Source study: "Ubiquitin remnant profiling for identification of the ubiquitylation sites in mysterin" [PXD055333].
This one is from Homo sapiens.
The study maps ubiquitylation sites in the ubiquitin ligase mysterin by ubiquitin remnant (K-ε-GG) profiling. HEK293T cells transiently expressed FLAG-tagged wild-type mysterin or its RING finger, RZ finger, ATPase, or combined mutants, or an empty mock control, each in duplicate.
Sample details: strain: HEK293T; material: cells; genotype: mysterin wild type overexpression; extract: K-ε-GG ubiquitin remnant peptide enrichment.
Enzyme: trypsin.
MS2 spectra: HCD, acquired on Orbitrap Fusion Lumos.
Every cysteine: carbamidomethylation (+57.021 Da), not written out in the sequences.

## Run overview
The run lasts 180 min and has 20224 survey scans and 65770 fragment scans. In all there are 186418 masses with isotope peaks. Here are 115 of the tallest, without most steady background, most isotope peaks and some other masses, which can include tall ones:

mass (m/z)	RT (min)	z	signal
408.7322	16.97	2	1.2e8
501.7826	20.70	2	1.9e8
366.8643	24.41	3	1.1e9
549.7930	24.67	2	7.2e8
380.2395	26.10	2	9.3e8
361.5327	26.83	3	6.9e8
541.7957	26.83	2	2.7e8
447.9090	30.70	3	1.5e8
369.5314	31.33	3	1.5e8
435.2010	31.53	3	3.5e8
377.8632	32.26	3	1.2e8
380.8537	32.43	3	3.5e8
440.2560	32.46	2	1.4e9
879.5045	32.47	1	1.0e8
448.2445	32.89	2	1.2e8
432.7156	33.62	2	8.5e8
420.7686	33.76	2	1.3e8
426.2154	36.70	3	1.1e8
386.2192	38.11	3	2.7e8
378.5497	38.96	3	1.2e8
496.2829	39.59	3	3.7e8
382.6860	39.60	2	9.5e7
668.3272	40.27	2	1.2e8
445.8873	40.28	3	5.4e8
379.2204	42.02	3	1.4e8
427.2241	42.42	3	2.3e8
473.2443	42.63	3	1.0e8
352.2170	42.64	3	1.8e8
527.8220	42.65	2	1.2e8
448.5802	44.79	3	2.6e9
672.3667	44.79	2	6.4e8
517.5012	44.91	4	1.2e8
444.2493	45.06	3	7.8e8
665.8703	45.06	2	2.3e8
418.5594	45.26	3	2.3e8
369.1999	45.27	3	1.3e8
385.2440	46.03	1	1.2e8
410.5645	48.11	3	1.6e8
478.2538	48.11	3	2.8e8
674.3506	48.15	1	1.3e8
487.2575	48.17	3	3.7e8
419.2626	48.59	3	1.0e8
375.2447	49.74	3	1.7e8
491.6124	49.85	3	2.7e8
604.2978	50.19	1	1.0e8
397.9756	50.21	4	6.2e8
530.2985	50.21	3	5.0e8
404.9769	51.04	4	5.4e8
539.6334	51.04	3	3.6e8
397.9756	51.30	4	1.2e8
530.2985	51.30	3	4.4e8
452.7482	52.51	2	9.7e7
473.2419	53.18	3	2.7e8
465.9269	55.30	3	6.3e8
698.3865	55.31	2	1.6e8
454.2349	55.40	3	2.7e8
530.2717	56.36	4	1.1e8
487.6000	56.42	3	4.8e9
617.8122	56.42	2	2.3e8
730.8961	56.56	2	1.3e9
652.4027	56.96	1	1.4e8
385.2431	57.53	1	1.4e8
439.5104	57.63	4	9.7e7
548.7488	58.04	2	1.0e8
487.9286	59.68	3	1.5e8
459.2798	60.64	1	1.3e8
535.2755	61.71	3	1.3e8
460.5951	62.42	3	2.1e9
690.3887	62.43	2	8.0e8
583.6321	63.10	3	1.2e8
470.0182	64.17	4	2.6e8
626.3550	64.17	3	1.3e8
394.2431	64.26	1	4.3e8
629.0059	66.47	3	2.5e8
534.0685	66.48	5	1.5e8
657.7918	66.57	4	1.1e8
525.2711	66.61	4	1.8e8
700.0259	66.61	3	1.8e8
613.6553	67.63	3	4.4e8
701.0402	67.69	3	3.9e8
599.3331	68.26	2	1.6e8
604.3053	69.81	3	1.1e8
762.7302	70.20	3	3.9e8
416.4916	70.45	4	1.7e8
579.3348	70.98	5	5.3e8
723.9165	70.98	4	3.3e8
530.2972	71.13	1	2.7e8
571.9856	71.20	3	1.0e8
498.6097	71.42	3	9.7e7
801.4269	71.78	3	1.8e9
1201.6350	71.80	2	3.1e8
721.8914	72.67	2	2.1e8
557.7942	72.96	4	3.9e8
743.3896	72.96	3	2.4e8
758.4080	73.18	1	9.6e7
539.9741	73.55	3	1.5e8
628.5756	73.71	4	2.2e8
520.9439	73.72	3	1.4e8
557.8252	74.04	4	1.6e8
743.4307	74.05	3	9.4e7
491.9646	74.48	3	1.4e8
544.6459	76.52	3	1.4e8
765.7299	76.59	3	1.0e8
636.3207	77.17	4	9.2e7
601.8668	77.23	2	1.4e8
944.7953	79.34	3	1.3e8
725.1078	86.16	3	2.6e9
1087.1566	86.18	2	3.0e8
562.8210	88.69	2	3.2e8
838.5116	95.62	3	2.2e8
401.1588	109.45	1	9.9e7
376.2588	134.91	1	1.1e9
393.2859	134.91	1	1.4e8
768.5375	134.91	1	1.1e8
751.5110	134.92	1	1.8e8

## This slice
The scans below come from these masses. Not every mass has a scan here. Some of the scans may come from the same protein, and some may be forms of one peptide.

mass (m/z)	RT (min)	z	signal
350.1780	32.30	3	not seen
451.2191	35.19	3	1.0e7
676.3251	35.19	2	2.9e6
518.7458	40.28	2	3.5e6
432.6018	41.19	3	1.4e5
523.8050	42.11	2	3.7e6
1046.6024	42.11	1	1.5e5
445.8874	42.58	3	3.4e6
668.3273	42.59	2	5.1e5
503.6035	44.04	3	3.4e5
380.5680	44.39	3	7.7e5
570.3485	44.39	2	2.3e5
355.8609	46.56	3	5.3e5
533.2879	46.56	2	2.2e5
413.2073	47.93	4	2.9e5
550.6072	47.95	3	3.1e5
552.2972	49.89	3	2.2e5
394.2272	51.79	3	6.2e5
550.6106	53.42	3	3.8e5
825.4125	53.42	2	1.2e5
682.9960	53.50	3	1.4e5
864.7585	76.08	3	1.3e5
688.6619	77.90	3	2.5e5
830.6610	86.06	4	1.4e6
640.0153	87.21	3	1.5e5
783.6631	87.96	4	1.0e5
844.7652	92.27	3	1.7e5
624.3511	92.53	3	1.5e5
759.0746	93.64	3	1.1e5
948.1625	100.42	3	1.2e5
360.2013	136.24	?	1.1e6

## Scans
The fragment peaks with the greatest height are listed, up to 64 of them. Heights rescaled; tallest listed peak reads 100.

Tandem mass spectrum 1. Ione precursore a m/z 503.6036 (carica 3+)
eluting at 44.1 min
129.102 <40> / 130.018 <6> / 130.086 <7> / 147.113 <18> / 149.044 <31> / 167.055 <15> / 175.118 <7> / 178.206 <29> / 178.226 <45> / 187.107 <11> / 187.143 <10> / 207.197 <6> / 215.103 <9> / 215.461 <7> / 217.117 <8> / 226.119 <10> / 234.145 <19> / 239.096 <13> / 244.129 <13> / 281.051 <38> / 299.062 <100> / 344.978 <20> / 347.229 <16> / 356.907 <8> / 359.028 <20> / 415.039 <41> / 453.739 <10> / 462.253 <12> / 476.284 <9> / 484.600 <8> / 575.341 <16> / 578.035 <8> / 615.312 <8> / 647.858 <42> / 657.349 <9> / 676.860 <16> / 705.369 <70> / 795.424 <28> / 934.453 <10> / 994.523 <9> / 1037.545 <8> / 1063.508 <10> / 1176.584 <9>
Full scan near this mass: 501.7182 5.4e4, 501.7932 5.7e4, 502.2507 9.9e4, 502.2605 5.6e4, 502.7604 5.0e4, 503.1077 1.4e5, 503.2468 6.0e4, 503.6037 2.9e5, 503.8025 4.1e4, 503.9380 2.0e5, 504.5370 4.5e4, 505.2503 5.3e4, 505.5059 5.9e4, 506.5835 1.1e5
Identified fragments: y1 = 147.113; y2 = 234.145; y3 = 347.229; y4 = 462.253; y5 = 575.341; y7 = 795.424; y10 2+ = 647.858; y11 2+ = 705.369; b2 = 215.103; b7 = 934.453; y1-H2O = 129.102; y1-NH3 = 130.086; y2-NH3 = 217.117; a2 = 187.107; int DK(gg)EK = 615.312
Match: VDK(gg)EKGYIDLSK
Match confidence: moderate, 65%
Lower-ranked matches: VDKEK(gg)GYIDLSK [very low, 35%]
Localization is not certain.
Protein: Eukaryotic translation initiation factor 2 subunit 1 (EIF2S1, P05198)

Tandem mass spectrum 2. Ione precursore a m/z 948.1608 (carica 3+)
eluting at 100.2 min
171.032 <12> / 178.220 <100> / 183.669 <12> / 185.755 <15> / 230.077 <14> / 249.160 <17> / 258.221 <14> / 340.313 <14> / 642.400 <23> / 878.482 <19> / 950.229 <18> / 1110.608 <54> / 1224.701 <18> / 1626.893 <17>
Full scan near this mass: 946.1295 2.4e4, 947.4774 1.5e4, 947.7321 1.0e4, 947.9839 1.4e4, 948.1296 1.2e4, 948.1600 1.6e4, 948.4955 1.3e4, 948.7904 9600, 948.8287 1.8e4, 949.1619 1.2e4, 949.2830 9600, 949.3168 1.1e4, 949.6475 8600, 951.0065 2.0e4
Identified fragments: y6 = 642.400; y11 = 1110.608; b2 = 230.077
Match: DNILCK(gg)ITYVANVNPGGWAPASVLR
Match confidence: low, 60%
Protein: Ceramide transfer protein (CERT1, Q9Y5P4), if the peptide is right

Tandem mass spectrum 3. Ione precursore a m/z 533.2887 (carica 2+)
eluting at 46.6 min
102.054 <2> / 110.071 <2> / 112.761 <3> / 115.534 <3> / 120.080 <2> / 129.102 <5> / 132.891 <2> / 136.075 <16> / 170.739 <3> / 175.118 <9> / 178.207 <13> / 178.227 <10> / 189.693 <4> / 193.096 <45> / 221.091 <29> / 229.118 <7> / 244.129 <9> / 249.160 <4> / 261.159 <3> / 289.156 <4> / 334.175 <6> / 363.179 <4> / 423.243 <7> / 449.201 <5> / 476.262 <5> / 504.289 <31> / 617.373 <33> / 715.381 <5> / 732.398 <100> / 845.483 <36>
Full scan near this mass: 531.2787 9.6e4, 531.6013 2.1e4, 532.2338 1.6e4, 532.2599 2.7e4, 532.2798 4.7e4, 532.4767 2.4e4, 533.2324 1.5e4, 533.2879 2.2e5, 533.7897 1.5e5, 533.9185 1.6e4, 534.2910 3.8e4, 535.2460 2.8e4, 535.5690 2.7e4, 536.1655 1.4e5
Identified fragments: y1 = 175.118; y3 = 504.289; y4 = 617.373; y5 = 732.398; y6 = 845.483; y6 2+ = 423.243; b2 = 221.091; b3 = 334.175; b4 = 449.201; a2 = 193.096; int ID = 229.118; imm(Y) = 136.075
Match: GYIDLSK(gg)R
Match confidence: very high, 99%
Protein: Eukaryotic translation initiation factor 2 subunit 1 (EIF2S1, P05198)

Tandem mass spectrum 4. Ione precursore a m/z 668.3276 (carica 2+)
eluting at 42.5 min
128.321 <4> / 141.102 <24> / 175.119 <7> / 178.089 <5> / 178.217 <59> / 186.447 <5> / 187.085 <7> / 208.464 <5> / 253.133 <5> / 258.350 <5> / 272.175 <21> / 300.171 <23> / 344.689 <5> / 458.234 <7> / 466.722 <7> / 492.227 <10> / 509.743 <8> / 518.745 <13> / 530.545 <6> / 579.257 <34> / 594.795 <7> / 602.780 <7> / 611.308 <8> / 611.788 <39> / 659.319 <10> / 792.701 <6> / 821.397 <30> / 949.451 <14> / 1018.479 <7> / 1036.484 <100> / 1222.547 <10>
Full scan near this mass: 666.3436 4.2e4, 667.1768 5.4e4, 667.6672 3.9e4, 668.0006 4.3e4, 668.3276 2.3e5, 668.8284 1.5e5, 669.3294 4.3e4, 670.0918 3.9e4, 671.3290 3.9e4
Identified fragments: y1 = 175.119; y4 = 492.227; y5 = 579.257; y6 = 821.397; y7 = 949.451; y8 = 1036.484; y8 2+ = 518.745; y9 = 1222.547; y9 2+ = 611.788; b2 = 300.171; y7-NH3 2+ = 466.722; y8-H2O = 1018.479; y8-H2O 2+ = 509.743; y9-H2O 2+ = 602.780; a2 = 272.175; precursor-H2O 2+ = 659.319; int SQK(gg) = 458.234
Match: IWSQK(gg)SGMER
Match confidence: very high, 99%
Protein: 4-trimethylaminobutyraldehyde dehydrogenase (ALDH9A1, P49189)

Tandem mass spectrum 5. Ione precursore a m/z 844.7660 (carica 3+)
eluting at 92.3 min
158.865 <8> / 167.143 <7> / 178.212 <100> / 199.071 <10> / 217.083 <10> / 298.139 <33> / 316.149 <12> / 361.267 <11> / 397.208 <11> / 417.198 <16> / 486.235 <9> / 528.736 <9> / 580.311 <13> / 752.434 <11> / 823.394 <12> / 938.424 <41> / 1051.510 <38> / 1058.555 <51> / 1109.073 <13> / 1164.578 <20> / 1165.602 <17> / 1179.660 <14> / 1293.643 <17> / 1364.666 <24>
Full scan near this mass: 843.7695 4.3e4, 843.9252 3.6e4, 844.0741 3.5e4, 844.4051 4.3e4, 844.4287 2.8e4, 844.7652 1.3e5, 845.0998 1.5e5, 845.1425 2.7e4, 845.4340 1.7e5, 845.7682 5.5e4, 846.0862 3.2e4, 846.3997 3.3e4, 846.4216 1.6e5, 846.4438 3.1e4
Identified fragments: y4 = 580.311; y6 = 823.394; y7 = 938.424; y8 = 1051.510; y9 = 1164.578; y10 = 1293.643; y11 = 1364.666; y17 2+ = 1058.555; y18 2+ = 1109.073; b2 = 217.083; b3 = 316.149; b4 = 417.198; b2-H2O = 199.071; b3-H2O = 298.139; int PGEL = 397.208; int PGELLK(gg) = 752.434
Match: DTVTPGELLK(gg)AEIIDQDLYER
Match confidence: very high, 99%
Protein: Epiplakin (EPPK1, P58107)

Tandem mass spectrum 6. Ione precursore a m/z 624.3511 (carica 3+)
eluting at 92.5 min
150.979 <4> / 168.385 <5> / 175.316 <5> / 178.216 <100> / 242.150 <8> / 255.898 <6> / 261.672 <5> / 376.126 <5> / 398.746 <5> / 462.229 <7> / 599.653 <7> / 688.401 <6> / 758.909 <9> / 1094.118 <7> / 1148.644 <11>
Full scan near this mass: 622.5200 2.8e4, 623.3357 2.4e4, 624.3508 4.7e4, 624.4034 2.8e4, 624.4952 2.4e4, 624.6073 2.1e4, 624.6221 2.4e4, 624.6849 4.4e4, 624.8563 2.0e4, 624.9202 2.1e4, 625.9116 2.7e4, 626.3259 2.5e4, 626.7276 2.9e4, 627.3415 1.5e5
Identified fragments: y4 = 462.229; y6 = 688.401; y9 = 1148.644; y13 2+ = 758.909; b3 = 242.150
Match: AAVIGPDVFAK(gg)LLSAER
Match confidence: high, 90%
Protein: Epiplakin (EPPK1, P58107)

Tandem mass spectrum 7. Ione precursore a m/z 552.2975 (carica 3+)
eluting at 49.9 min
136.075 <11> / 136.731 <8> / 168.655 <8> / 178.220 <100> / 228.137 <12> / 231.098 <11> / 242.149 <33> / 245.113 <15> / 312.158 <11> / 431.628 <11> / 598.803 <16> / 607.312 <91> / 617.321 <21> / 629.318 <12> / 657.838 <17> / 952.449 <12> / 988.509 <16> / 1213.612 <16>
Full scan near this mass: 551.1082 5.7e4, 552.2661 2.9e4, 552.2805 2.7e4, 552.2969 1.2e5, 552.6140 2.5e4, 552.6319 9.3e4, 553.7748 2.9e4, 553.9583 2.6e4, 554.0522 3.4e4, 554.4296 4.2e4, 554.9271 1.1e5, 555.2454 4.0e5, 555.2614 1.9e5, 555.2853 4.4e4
Identified fragments: y9 = 1213.612; y9 2+ = 607.312; b2 = 242.149; y9-NH3 2+ = 598.803
Match: QILSK(gg)IPDEINDR
Match confidence: low, 60%
Protein: Programmed cell death protein 10 (PDCD10, Q9BUL8), if the peptide is right

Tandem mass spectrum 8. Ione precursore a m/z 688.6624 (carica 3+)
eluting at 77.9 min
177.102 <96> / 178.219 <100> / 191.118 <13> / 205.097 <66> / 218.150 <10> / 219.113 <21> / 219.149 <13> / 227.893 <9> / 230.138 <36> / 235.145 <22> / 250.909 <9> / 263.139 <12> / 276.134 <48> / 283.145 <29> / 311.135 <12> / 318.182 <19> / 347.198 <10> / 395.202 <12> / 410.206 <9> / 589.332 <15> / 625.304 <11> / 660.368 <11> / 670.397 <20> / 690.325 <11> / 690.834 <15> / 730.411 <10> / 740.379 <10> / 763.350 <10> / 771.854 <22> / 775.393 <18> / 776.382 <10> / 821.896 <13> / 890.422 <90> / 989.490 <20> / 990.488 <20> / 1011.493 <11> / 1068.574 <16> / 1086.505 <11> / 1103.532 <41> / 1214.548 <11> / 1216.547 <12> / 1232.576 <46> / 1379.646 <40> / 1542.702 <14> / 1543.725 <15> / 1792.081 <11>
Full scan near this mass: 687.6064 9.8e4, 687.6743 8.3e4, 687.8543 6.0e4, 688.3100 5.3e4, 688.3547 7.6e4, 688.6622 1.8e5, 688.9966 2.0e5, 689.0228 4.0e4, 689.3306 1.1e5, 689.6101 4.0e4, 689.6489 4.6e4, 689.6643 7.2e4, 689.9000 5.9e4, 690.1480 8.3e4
Identified fragments: y2 = 218.150; y4 = 589.332; y5 = 660.368; y6 = 775.393; y7 = 890.422; y8 = 989.490; y9 = 1103.532; y10 = 1232.576; y11 = 1379.646; y11 2+ = 690.325; y12 = 1542.702; y12 2+ = 771.854; b2 = 205.097; b3 = 276.134; y9-NH3 = 1086.505; y12-NH3 2+ = 763.350; a2 = 177.102; int FA-CO = 191.118; int FA = 219.113; int VY-CO = 235.145; int VY = 263.139; int AFV = 318.182; int FVY = 410.206; y8 M+1 = 990.488
Match: GFAFVYFENVDDAK(gg)EAK
Match confidence: very high, 99%
Protein: Transformer-2 protein homolog beta (TRA2B, P62995)

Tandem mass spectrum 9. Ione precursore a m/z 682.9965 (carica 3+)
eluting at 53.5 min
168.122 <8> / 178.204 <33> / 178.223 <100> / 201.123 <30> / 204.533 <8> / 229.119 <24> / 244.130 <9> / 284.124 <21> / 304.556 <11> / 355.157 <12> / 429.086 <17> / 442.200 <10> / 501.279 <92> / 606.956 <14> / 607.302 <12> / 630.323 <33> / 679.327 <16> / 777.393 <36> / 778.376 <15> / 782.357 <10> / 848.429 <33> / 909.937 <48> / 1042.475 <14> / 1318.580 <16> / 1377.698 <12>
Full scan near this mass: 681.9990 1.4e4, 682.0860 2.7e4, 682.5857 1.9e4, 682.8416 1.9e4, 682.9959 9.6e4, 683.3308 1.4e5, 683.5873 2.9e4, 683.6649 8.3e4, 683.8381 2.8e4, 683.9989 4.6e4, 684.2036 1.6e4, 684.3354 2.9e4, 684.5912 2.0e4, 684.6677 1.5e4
Identified fragments: y5 = 501.279; y6 = 630.323; y7 = 777.393; y8 = 848.429; y17 2+ = 909.937; y17 3+ = 606.956; b2 = 229.119; a2 = 201.123; int PAD = 284.124
Match: VEPADASGTEK(gg)AFEPATGR
Match confidence: high, 90%
Protein: 4-trimethylaminobutyraldehyde dehydrogenase (ALDH9A1, P49189)

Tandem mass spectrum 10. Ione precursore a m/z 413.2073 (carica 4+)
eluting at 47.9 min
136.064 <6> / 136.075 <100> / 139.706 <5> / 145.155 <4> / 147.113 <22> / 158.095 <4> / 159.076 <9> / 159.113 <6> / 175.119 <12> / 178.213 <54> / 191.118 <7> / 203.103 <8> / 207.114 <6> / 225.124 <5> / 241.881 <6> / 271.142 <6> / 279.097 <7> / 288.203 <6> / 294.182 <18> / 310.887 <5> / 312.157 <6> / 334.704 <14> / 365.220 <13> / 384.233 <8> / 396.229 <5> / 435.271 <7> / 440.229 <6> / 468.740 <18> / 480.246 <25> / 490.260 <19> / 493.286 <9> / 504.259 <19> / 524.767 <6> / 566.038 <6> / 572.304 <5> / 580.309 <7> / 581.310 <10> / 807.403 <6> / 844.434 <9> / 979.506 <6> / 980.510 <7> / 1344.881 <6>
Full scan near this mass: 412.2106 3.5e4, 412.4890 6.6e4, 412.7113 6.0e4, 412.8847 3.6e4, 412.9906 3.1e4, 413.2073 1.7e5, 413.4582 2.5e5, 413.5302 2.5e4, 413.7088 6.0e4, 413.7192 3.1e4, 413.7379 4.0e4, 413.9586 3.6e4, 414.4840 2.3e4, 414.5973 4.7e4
Identified fragments: y1 = 147.113; y2 = 294.182; y3 = 365.220; y4 = 480.246; b6 2+ = 440.229; b7 2+ = 468.740; b8 2+ = 504.259; int YD = 279.097; imm(Y) = 136.075
Match: YK(gg)RPGYGAYDAFK
Match confidence: very high, 99%
Protein: Eukaryotic translation initiation factor 2 subunit 1 (EIF2S1, P05198)

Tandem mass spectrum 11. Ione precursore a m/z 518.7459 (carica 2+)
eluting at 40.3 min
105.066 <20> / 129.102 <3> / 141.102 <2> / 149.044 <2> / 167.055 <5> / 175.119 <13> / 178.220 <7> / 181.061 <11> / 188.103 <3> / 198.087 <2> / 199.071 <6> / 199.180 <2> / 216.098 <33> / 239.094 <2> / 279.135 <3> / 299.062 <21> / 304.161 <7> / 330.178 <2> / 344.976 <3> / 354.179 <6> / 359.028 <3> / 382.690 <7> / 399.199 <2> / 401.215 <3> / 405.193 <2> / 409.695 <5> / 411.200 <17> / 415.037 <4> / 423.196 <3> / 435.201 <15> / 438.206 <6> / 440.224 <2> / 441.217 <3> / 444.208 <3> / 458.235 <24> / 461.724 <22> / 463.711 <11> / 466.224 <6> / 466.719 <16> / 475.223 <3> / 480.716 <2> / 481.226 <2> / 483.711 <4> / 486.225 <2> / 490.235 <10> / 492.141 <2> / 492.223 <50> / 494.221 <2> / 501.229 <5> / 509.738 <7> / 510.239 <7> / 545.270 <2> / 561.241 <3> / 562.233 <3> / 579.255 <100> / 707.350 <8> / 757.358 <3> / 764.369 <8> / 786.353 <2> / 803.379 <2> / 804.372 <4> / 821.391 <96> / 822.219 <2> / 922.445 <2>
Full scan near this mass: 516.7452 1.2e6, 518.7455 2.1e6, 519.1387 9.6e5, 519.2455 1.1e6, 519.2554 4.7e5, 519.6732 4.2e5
Relative to scan 4, the neutral mass is about 299.16 Da lighter. The peaks in common include that scan's y1, y4, y5 and y6.
Identified fragments: y1 = 175.119; y2 = 304.161; y3 = 435.201; y4 = 492.223; y5 = 579.255; y6 = 821.391; y6 2+ = 411.200; b2 = 216.098; b3 = 458.235; b4 = 545.270; y5-H2O = 561.241; y5-NH3 = 562.233; y6-H2O = 803.379; y6-NH3 = 804.372; y7-H2O 2+ = 466.224; y7-NH3 2+ = 466.719; b2-H2O = 198.087; b2-NH3 = 199.071; b3-H2O = 440.224; a2 = 188.103; precursor-H2O 2+ = 509.738; int K(gg)S = 330.178; precursor-H2O 2+ M+1 = 510.239
Match: SQK(gg)SGMER
Match confidence: very high, 99%
Protein: 4-trimethylaminobutyraldehyde dehydrogenase (ALDH9A1, P49189)

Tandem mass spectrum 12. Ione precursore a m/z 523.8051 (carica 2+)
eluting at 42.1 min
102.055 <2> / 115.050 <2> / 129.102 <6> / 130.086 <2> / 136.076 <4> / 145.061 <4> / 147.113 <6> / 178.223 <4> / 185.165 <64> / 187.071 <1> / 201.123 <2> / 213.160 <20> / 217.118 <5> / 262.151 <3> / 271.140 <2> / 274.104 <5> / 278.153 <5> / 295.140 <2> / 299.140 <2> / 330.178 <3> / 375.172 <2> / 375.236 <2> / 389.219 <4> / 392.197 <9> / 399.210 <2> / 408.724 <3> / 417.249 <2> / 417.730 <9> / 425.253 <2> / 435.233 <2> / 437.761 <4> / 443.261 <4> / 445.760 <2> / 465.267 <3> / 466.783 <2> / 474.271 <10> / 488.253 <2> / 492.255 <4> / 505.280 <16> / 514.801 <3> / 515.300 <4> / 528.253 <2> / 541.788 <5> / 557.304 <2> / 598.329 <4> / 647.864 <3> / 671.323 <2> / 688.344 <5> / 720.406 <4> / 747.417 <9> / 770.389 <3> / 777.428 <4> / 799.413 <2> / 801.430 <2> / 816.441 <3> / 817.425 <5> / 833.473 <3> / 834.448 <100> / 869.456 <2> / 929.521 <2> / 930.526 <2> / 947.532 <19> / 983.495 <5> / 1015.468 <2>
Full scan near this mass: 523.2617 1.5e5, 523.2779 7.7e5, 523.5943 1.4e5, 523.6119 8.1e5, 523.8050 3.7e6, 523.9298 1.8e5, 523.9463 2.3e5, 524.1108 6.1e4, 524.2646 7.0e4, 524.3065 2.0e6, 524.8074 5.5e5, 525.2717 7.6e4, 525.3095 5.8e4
Identified fragments: y1 = 147.113; y2 = 278.153; y3 = 392.197; y4 = 505.280; y5 = 747.417; y6 = 834.448; y6 2+ = 417.730; y7 = 947.532; y7 2+ = 474.271; b2 = 213.160; y1-H2O = 129.102; y1-NH3 = 130.086; y3-NH3 = 375.172; y4-NH3 = 488.253; y6-H2O = 816.441; y6-NH3 = 817.425; y6-H2O 2+ = 408.724; y7-H2O = 929.521; y7-H2O 2+ = 465.267; a2 = 185.165; precursor-H2O 2+ = 514.801; int LS = 201.123; int SK(gg) = 330.178; int LSK(gg)-H2O = 425.253; int LSK(gg) = 443.261; int SK(gg)LN = 557.304; precursor-H2O 2+ M+1 = 515.300; y7-H2O M+1 = 930.526
Match: VLSK(gg)LNMK
Match confidence: very high, 99%
Protein: Leucine-rich repeat protein SHOC-2 (SHOC2, Q9UQ13)

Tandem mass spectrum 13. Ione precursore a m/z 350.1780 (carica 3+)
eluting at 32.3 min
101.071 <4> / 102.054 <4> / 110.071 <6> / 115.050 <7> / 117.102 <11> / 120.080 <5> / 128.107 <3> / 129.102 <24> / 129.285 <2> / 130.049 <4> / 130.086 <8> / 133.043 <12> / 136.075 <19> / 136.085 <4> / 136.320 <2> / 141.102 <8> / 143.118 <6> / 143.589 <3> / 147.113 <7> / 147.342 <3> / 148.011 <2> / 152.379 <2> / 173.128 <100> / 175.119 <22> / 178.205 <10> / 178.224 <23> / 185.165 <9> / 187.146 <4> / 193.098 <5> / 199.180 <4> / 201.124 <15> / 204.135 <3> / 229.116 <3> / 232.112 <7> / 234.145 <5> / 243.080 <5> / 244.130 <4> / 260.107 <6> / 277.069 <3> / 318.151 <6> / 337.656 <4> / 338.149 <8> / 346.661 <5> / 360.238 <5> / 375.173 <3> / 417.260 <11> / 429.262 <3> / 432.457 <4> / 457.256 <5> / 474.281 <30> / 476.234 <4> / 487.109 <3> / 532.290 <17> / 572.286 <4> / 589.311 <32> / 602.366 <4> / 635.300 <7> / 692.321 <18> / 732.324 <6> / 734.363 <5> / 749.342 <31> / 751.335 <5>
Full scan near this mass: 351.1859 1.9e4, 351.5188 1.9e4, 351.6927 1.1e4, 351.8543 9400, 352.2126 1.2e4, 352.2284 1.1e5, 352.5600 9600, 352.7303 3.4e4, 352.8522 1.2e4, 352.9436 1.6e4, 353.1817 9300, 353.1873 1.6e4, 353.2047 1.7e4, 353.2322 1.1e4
Identified fragments: y1 = 175.119; y2 = 417.260; y3 = 474.281; y4 = 589.311; y5 = 749.342; y5 2+ = 375.173; b2 = 201.124; y3-NH3 = 457.256; y4-NH3 = 572.286; y5-NH3 = 732.324; a2 = 173.128; int VC-CO = 232.112; int VC = 260.107; imm(C(cam)) = 133.043
Match: SLVCDGK(gg)R
Match confidence: very high, 99%
Protein: Short transient receptor potential channel 4-associated protein (TRPC4AP, Q8TEL6)

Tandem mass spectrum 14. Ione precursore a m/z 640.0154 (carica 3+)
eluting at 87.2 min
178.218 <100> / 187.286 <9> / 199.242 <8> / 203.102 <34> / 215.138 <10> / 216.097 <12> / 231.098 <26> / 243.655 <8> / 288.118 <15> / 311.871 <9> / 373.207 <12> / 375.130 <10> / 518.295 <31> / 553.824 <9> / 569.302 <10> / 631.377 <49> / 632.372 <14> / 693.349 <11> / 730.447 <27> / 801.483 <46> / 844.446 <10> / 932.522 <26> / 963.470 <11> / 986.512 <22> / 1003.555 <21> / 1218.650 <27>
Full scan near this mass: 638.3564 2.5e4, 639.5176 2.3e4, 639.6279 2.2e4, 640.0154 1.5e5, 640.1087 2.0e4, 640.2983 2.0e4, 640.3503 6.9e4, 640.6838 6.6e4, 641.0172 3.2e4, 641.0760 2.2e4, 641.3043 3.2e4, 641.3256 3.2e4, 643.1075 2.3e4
Identified fragments: y3 = 518.295; y4 = 631.377; y5 = 730.447; y6 = 801.483; y7 = 932.522; y8 = 1003.555; y10 = 1218.650; b2 = 231.098; b3 = 288.118; b10 = 986.512; b6-H2O = 569.302; a2 = 203.102; int SQ = 216.097
Match: TEGLSVLSQAMAVIK(gg)EK
Match confidence: very high, 99%
Protein: Eukaryotic translation initiation factor 2 subunit 1 (EIF2S1, P05198)

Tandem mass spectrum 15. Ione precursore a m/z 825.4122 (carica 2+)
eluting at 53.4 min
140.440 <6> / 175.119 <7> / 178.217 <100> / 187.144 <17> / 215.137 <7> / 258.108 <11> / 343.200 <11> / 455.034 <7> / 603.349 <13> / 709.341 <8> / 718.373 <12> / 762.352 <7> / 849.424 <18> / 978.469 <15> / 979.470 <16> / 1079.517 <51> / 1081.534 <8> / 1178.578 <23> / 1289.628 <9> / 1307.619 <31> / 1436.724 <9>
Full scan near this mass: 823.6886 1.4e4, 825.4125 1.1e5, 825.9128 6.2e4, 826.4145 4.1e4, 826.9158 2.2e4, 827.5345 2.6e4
Identified fragments: y1 = 175.119; y4 = 603.349; y5 = 718.373; y6 = 849.424; y7 = 978.469; y8 = 1079.517; y9 = 1178.578; y10 = 1307.619; b2 = 215.137; b3 = 343.200; y10-H2O = 1289.628; y11-H2O 2+ = 709.341; a2 = 187.144; int QE = 258.108; y7 M+1 = 979.470
Match: TLQEVTEMDSVK(gg)R
Match confidence: very high, 99%
Protein: Epiplakin (EPPK1, P58107)

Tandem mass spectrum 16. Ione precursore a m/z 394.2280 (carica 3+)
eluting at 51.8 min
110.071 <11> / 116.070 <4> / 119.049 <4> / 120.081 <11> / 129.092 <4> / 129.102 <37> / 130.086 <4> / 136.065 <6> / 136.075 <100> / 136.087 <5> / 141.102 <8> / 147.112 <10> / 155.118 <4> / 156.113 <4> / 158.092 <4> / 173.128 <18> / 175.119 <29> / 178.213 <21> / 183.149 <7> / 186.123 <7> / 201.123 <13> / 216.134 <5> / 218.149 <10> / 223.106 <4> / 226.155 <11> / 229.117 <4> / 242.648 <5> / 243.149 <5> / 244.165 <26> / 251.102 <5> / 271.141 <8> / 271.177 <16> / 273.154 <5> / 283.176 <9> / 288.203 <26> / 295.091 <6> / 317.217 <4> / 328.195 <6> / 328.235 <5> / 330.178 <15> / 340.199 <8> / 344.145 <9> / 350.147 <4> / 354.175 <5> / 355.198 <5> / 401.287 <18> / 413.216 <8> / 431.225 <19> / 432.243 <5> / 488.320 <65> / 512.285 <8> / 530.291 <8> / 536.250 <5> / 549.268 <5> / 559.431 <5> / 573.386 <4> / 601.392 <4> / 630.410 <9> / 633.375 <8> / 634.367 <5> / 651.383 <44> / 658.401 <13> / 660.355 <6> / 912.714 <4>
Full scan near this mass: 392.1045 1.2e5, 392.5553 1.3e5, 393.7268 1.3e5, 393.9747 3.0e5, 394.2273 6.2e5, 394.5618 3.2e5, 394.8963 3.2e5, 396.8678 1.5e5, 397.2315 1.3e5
Identified fragments: y1 = 175.119; y2 = 288.203; y3 = 401.287; y4 = 488.320; y5 = 651.383; b2 = 330.178; b3 = 431.225; b4 = 530.291; y1-NH3 = 158.092; y2-NH3 = 271.177; y5-H2O = 633.375; b3-H2O = 413.216; b4-H2O = 512.285; int TV-CO = 173.128; int TV = 201.123; int YS-CO = 223.106; int YS = 251.102; imm(Y) = 136.075
Match: SK(gg)TVYSILR
Match confidence: very high, 99%
Protein: Eukaryotic translation initiation factor 2 subunit 1 (EIF2S1, P05198)

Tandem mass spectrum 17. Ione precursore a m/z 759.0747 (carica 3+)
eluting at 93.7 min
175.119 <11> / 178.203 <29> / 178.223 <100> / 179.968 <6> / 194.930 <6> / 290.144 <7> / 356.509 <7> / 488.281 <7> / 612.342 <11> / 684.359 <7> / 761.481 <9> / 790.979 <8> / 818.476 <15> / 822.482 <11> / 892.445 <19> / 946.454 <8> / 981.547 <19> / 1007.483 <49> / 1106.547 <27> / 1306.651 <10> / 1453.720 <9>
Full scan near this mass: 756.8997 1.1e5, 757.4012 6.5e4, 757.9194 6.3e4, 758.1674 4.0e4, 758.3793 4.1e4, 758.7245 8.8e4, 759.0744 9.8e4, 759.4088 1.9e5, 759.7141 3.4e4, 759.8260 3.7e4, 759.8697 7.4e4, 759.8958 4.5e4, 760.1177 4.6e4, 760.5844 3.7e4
Identified fragments: y1 = 175.119; y2 = 290.144; y4 = 488.281; y7 = 892.445; y8 = 1007.483; y9 = 1106.547; y11 = 1306.651; y12 = 1453.720; b4 = 612.342; b6 = 822.482
Match: LK(gg)QQPLFSLVDFEQVVDR
Match confidence: very high, 99%
Protein: Gamma-tubulin complex component 4 (TUBGCP4, Q9UGJ1)

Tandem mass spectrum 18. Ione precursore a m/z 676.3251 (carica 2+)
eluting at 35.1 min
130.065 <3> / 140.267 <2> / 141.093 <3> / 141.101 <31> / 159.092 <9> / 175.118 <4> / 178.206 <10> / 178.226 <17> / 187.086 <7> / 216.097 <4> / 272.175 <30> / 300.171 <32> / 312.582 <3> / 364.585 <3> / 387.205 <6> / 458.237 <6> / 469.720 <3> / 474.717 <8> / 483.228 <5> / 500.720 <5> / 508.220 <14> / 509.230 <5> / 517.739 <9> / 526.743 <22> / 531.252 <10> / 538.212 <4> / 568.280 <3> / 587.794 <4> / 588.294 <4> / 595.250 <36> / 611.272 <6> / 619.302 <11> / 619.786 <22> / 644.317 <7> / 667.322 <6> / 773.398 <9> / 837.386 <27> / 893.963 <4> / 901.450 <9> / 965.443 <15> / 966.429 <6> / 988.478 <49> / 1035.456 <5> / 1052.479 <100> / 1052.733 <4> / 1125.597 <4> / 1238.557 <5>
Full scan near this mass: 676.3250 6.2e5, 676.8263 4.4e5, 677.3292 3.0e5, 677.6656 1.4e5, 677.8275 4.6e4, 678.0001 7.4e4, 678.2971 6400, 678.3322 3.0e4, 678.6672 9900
Against scan 4, the neutral mass is about 16.00 Da heavier. Recurring here: scan 4's b2 and y1. Shifted by that mass: scan 4's y4 to 508.220, y5 to 595.250, y6 to 837.386, y7 to 965.443, y8 to 1052.479.
Identified fragments: y1 = 175.118; y4 = 508.220; y5 = 595.250; y6 = 837.386; y7 = 965.443; y7 2+ = 483.228; y8 = 1052.479; y8 2+ = 526.743; y9 = 1238.557; y9 2+ = 619.786; b2 = 300.171; b3 = 387.205; b7 = 901.450; y5-CH4SO = 531.252; y7-NH3 2+ = 474.717; y8-CH4SO = 988.478; y8-NH3 = 1035.456; y8-H2O 2+ = 517.739; y9-NH3 2+ = 611.272; a2 = 272.175; precursor-H2O 2+ = 667.322; int SQ = 216.097; int SQK(gg) = 458.237; int WSQK(gg) = 644.317; imm(W) = 159.092
Match: IWSQK(gg)SGM(ox)ER
Match confidence: very high, 99%
Protein: 4-trimethylaminobutyraldehyde dehydrogenase (ALDH9A1, P49189)

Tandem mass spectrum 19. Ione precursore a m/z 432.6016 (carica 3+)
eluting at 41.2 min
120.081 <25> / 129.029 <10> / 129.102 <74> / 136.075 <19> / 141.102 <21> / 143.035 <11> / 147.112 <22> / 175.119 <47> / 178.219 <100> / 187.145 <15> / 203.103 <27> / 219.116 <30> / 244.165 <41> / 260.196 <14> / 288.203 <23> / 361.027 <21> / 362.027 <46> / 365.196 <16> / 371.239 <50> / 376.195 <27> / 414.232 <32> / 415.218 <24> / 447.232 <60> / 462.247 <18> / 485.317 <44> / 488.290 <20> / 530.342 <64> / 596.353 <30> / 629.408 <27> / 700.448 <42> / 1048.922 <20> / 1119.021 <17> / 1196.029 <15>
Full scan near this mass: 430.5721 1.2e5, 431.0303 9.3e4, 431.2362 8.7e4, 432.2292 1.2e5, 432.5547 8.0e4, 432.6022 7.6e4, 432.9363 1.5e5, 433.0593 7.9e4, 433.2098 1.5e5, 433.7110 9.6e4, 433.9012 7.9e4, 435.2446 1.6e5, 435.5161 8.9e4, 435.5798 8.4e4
Identified fragments: y1 = 175.119; y2 = 288.203; y3 = 530.342; y4 = 629.408; y5 = 700.448; b3 = 371.239; b5 = 596.353
Match: RLTPQAVK(gg)IR
Match confidence: very high, 99%
Protein: Eukaryotic translation initiation factor 2 subunit 1 (EIF2S1, P05198)

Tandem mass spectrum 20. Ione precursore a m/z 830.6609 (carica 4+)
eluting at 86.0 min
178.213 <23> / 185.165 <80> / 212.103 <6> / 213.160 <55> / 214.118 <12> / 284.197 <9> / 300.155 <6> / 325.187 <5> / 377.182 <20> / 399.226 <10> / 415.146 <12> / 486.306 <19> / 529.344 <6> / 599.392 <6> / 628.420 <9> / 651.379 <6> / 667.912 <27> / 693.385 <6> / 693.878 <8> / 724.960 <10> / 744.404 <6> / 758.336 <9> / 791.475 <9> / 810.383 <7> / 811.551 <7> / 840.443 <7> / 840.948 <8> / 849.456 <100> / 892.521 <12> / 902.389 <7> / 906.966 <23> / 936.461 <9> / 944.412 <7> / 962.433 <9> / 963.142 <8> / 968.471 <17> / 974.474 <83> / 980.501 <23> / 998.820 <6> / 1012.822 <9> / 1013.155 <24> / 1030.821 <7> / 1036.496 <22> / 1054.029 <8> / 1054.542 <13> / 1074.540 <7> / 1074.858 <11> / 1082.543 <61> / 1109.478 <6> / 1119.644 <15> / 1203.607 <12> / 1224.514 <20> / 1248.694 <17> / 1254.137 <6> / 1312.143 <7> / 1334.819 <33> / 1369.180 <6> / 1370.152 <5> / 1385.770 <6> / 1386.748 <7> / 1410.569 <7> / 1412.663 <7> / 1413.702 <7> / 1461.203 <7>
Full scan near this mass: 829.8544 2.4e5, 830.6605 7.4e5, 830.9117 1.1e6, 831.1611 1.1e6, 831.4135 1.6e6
Identified fragments: y4 = 529.344; y5 = 628.420; y6 = 791.475; y7 = 892.521; y9 = 1119.644; y10 = 1248.694; y11 = 1385.770; y11 2+ = 693.385; y14 2+ = 849.456; y15 2+ = 906.966; y16 2+ = 980.501; y17 2+ = 1054.029; y18 2+ = 1082.543; y19 2+ = 1203.607; y20 2+ = 1254.137; y22 2+ = 1369.180; y23 2+ = 1412.663; y24 2+ = 1461.203; y24 3+ = 974.474; y25 3+ = 1012.822; y26 3+ = 1036.496; b2 = 213.160; b3 = 284.197; b4 = 399.226; y14-H2O 2+ = 840.443; y14-NH3 2+ = 840.948; a2 = 185.165; int PN = 212.103; int LAD = 300.155; int DPSD = 415.146; int PSDDTK(gg) = 758.336; y25 3+ M+1 = 1013.155
Match: VLADPSDDTK(gg)GFFDPNTHENLTYVQLLR
Match confidence: very high, 99%
Protein: Epiplakin (EPPK1, P58107)

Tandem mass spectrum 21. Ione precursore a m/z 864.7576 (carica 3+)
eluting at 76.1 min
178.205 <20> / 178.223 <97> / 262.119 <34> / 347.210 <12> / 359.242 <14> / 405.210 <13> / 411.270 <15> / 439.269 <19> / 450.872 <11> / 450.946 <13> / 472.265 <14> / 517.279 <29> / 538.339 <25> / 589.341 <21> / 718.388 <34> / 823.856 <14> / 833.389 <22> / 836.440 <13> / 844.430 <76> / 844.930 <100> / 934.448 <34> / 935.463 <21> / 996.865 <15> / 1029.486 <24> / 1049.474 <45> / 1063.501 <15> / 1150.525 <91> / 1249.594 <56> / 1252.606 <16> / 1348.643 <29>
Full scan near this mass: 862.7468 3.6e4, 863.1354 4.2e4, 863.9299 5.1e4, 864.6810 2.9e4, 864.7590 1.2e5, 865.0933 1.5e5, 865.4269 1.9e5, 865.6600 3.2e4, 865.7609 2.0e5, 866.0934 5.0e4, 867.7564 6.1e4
Identified fragments: y3 = 359.242; y5 = 589.341; y7 = 833.389; y8 = 934.448; y9 = 1049.474; y10 = 1150.525; y11 = 1249.594; y12 = 1348.643; y14 2+ = 844.430; b5 = 517.279; y17-H2O 2+ = 1029.486; int FN = 262.119; int PK(gg)V = 439.269; int PK(gg)VV = 538.339; y14 2+ M+1 = 844.930
Match: GVFNVQMEPK(gg)VVTDTDETELAR
Match confidence: high, 90%
Protein: Eukaryotic translation initiation factor 2 subunit 1 (EIF2S1, P05198)

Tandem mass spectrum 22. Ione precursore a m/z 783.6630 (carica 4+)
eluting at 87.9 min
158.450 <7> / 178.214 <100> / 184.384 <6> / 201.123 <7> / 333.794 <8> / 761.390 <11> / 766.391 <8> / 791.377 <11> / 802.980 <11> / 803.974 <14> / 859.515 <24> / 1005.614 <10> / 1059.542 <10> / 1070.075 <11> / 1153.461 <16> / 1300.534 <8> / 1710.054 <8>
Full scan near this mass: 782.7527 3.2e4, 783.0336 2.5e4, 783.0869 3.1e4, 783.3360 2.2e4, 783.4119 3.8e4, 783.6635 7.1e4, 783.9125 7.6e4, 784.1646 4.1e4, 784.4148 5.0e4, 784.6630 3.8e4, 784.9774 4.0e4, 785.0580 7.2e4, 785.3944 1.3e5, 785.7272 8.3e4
Identified fragments: y7 = 791.377; y10 = 1153.461; y11 = 1300.534; b15 2+ = 802.980; b16 2+ = 859.515
Match: GIK(gg)PVTLELGGKSPLIIFSDCDMNNAVK as its M+1 isotope
Match confidence: very low, 30%
Lower-ranked matches: GIKPVTLELGGK(gg)SPLIIFSDCDMNNAVK as its M+1 isotope [very low, 30%]
Localization is not certain.
Protein: 4-trimethylaminobutyraldehyde dehydrogenase (ALDH9A1, P49189), if the peptide is right

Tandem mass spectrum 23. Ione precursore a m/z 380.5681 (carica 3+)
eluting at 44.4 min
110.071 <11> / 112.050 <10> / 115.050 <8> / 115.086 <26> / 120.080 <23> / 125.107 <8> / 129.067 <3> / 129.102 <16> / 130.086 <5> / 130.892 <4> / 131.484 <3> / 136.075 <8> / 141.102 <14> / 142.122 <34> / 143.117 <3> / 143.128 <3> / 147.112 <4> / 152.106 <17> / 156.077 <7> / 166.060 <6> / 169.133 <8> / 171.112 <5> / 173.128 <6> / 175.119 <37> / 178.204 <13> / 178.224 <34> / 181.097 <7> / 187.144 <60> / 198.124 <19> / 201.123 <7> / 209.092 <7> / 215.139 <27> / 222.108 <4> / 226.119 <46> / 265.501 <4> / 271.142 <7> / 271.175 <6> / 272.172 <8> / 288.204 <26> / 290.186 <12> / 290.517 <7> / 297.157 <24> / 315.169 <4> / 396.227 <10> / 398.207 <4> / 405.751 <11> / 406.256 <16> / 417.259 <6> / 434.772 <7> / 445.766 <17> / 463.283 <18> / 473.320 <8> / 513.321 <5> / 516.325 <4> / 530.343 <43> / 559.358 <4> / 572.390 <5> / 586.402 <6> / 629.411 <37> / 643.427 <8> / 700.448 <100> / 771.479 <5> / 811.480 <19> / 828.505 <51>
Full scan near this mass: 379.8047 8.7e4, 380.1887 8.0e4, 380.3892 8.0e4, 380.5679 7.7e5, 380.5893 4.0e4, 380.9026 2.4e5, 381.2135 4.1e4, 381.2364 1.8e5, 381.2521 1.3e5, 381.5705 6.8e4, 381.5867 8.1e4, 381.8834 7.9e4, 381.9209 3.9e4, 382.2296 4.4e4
Compared with scan 19, the neutral mass is about 156.10 Da lighter. The peaks in common include scan 19's y1, y2, y3, y4 and y5. Moved by the same mass: that scan's b3 to 215.139 (b2 here).
Identified fragments: y1 = 175.119; y2 = 288.204; y3 = 530.343; y4 = 629.411; y5 = 700.448; y6 = 828.505; y7 2+ = 463.283; b2 = 215.139; y2-NH3 = 271.175; y3-NH3 = 513.321; y6-NH3 = 811.480; a2 = 187.144; int AV-CO = 143.117; int AV = 171.112; int PQ-CO = 198.124; int PQ = 226.119; int PQA = 297.157; int PQAV = 396.227; int TPQA = 398.207
Match: LTPQAVK(gg)IR
Match confidence: very high, 99%
Protein: Eukaryotic translation initiation factor 2 subunit 1 (EIF2S1, P05198)

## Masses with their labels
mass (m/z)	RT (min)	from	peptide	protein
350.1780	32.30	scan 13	SLVCDGK(gg)R	TRPC4AP
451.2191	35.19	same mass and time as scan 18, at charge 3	IWSQK(gg)SGM(ox)ER	ALDH9A1
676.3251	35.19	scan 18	IWSQK(gg)SGM(ox)ER	ALDH9A1
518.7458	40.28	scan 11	SQK(gg)SGMER	ALDH9A1
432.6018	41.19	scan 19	RLTPQAVK(gg)IR	EIF2S1
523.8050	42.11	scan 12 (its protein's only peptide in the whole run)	VLSK(gg)LNMK	SHOC2 (rests on one peptide)
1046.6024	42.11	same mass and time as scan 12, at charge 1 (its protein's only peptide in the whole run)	VLSK(gg)LNMK	SHOC2 (rests on one peptide)
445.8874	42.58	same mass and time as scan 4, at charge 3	IWSQK(gg)SGMER	ALDH9A1
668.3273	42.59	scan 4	IWSQK(gg)SGMER	ALDH9A1
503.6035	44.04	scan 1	VDK(gg)EKGYIDLSK (site uncertain)	EIF2S1
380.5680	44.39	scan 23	LTPQAVK(gg)IR	EIF2S1
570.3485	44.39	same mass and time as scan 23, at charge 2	LTPQAVK(gg)IR	EIF2S1
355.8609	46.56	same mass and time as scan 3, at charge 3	GYIDLSK(gg)R	EIF2S1
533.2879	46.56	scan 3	GYIDLSK(gg)R	EIF2S1
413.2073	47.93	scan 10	YK(gg)RPGYGAYDAFK	EIF2S1
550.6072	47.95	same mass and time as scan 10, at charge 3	YK(gg)RPGYGAYDAFK	EIF2S1
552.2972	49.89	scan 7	QILSK(gg)IPDEINDR (uncertain)	PDCD10, if the peptide is right
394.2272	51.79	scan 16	SK(gg)TVYSILR	EIF2S1
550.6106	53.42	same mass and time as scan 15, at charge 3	TLQEVTEMDSVK(gg)R	EPPK1
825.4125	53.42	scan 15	TLQEVTEMDSVK(gg)R	EPPK1
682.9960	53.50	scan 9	VEPADASGTEK(gg)AFEPATGR	ALDH9A1
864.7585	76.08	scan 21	GVFNVQMEPK(gg)VVTDTDETELAR	EIF2S1
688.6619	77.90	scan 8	GFAFVYFENVDDAK(gg)EAK	TRA2B
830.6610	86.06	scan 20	VLADPSDDTK(gg)GFFDPNTHENLTYVQLLR	EPPK1
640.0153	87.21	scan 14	TEGLSVLSQAMAVIK(gg)EK	EIF2S1
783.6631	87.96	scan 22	GIK(gg)PVTLELGGKSPLIIFSDCDMNNAVK as its M+1 isotope (only a guess)	ALDH9A1, if the peptide is right
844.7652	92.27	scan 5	DTVTPGELLK(gg)AEIIDQDLYER	EPPK1
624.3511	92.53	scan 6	AAVIGPDVFAK(gg)LLSAER	EPPK1
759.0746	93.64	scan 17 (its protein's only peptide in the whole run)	LK(gg)QQPLFSLVDFEQVVDR	TUBGCP4 (rests on one peptide)
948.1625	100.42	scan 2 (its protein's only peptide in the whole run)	DNILCK(gg)ITYVANVNPGGWAPASVLR (uncertain)	CERT1, if the peptide is right (rests on one peptide)
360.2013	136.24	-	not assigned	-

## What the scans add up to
- Scans 1, 3, 10, 14, 16, 19, 21 and 23: 8 peptides of Eukaryotic translation initiation factor 2 subunit 1 (EIF2S1, P05198). These scans cover residues 76-88, 105-113, 142-154, 183-192, 245-261 and 267-288 of its 315 residues.
- Scans 4, 9, 11 and 18: 3 peptides of 4-trimethylaminobutyraldehyde dehydrogenase (ALDH9A1, P49189). These scans cover residues 20-38 and 64-73 of its 494 residues. Scan 22 may belong here too.
- Scans 5, 6, 15 and 20: 4 peptides of Epiplakin (EPPK1, P58107). These scans cover residues 565-585, 670-686, 2375-2402 and 2742-2754 of its 5088 residues.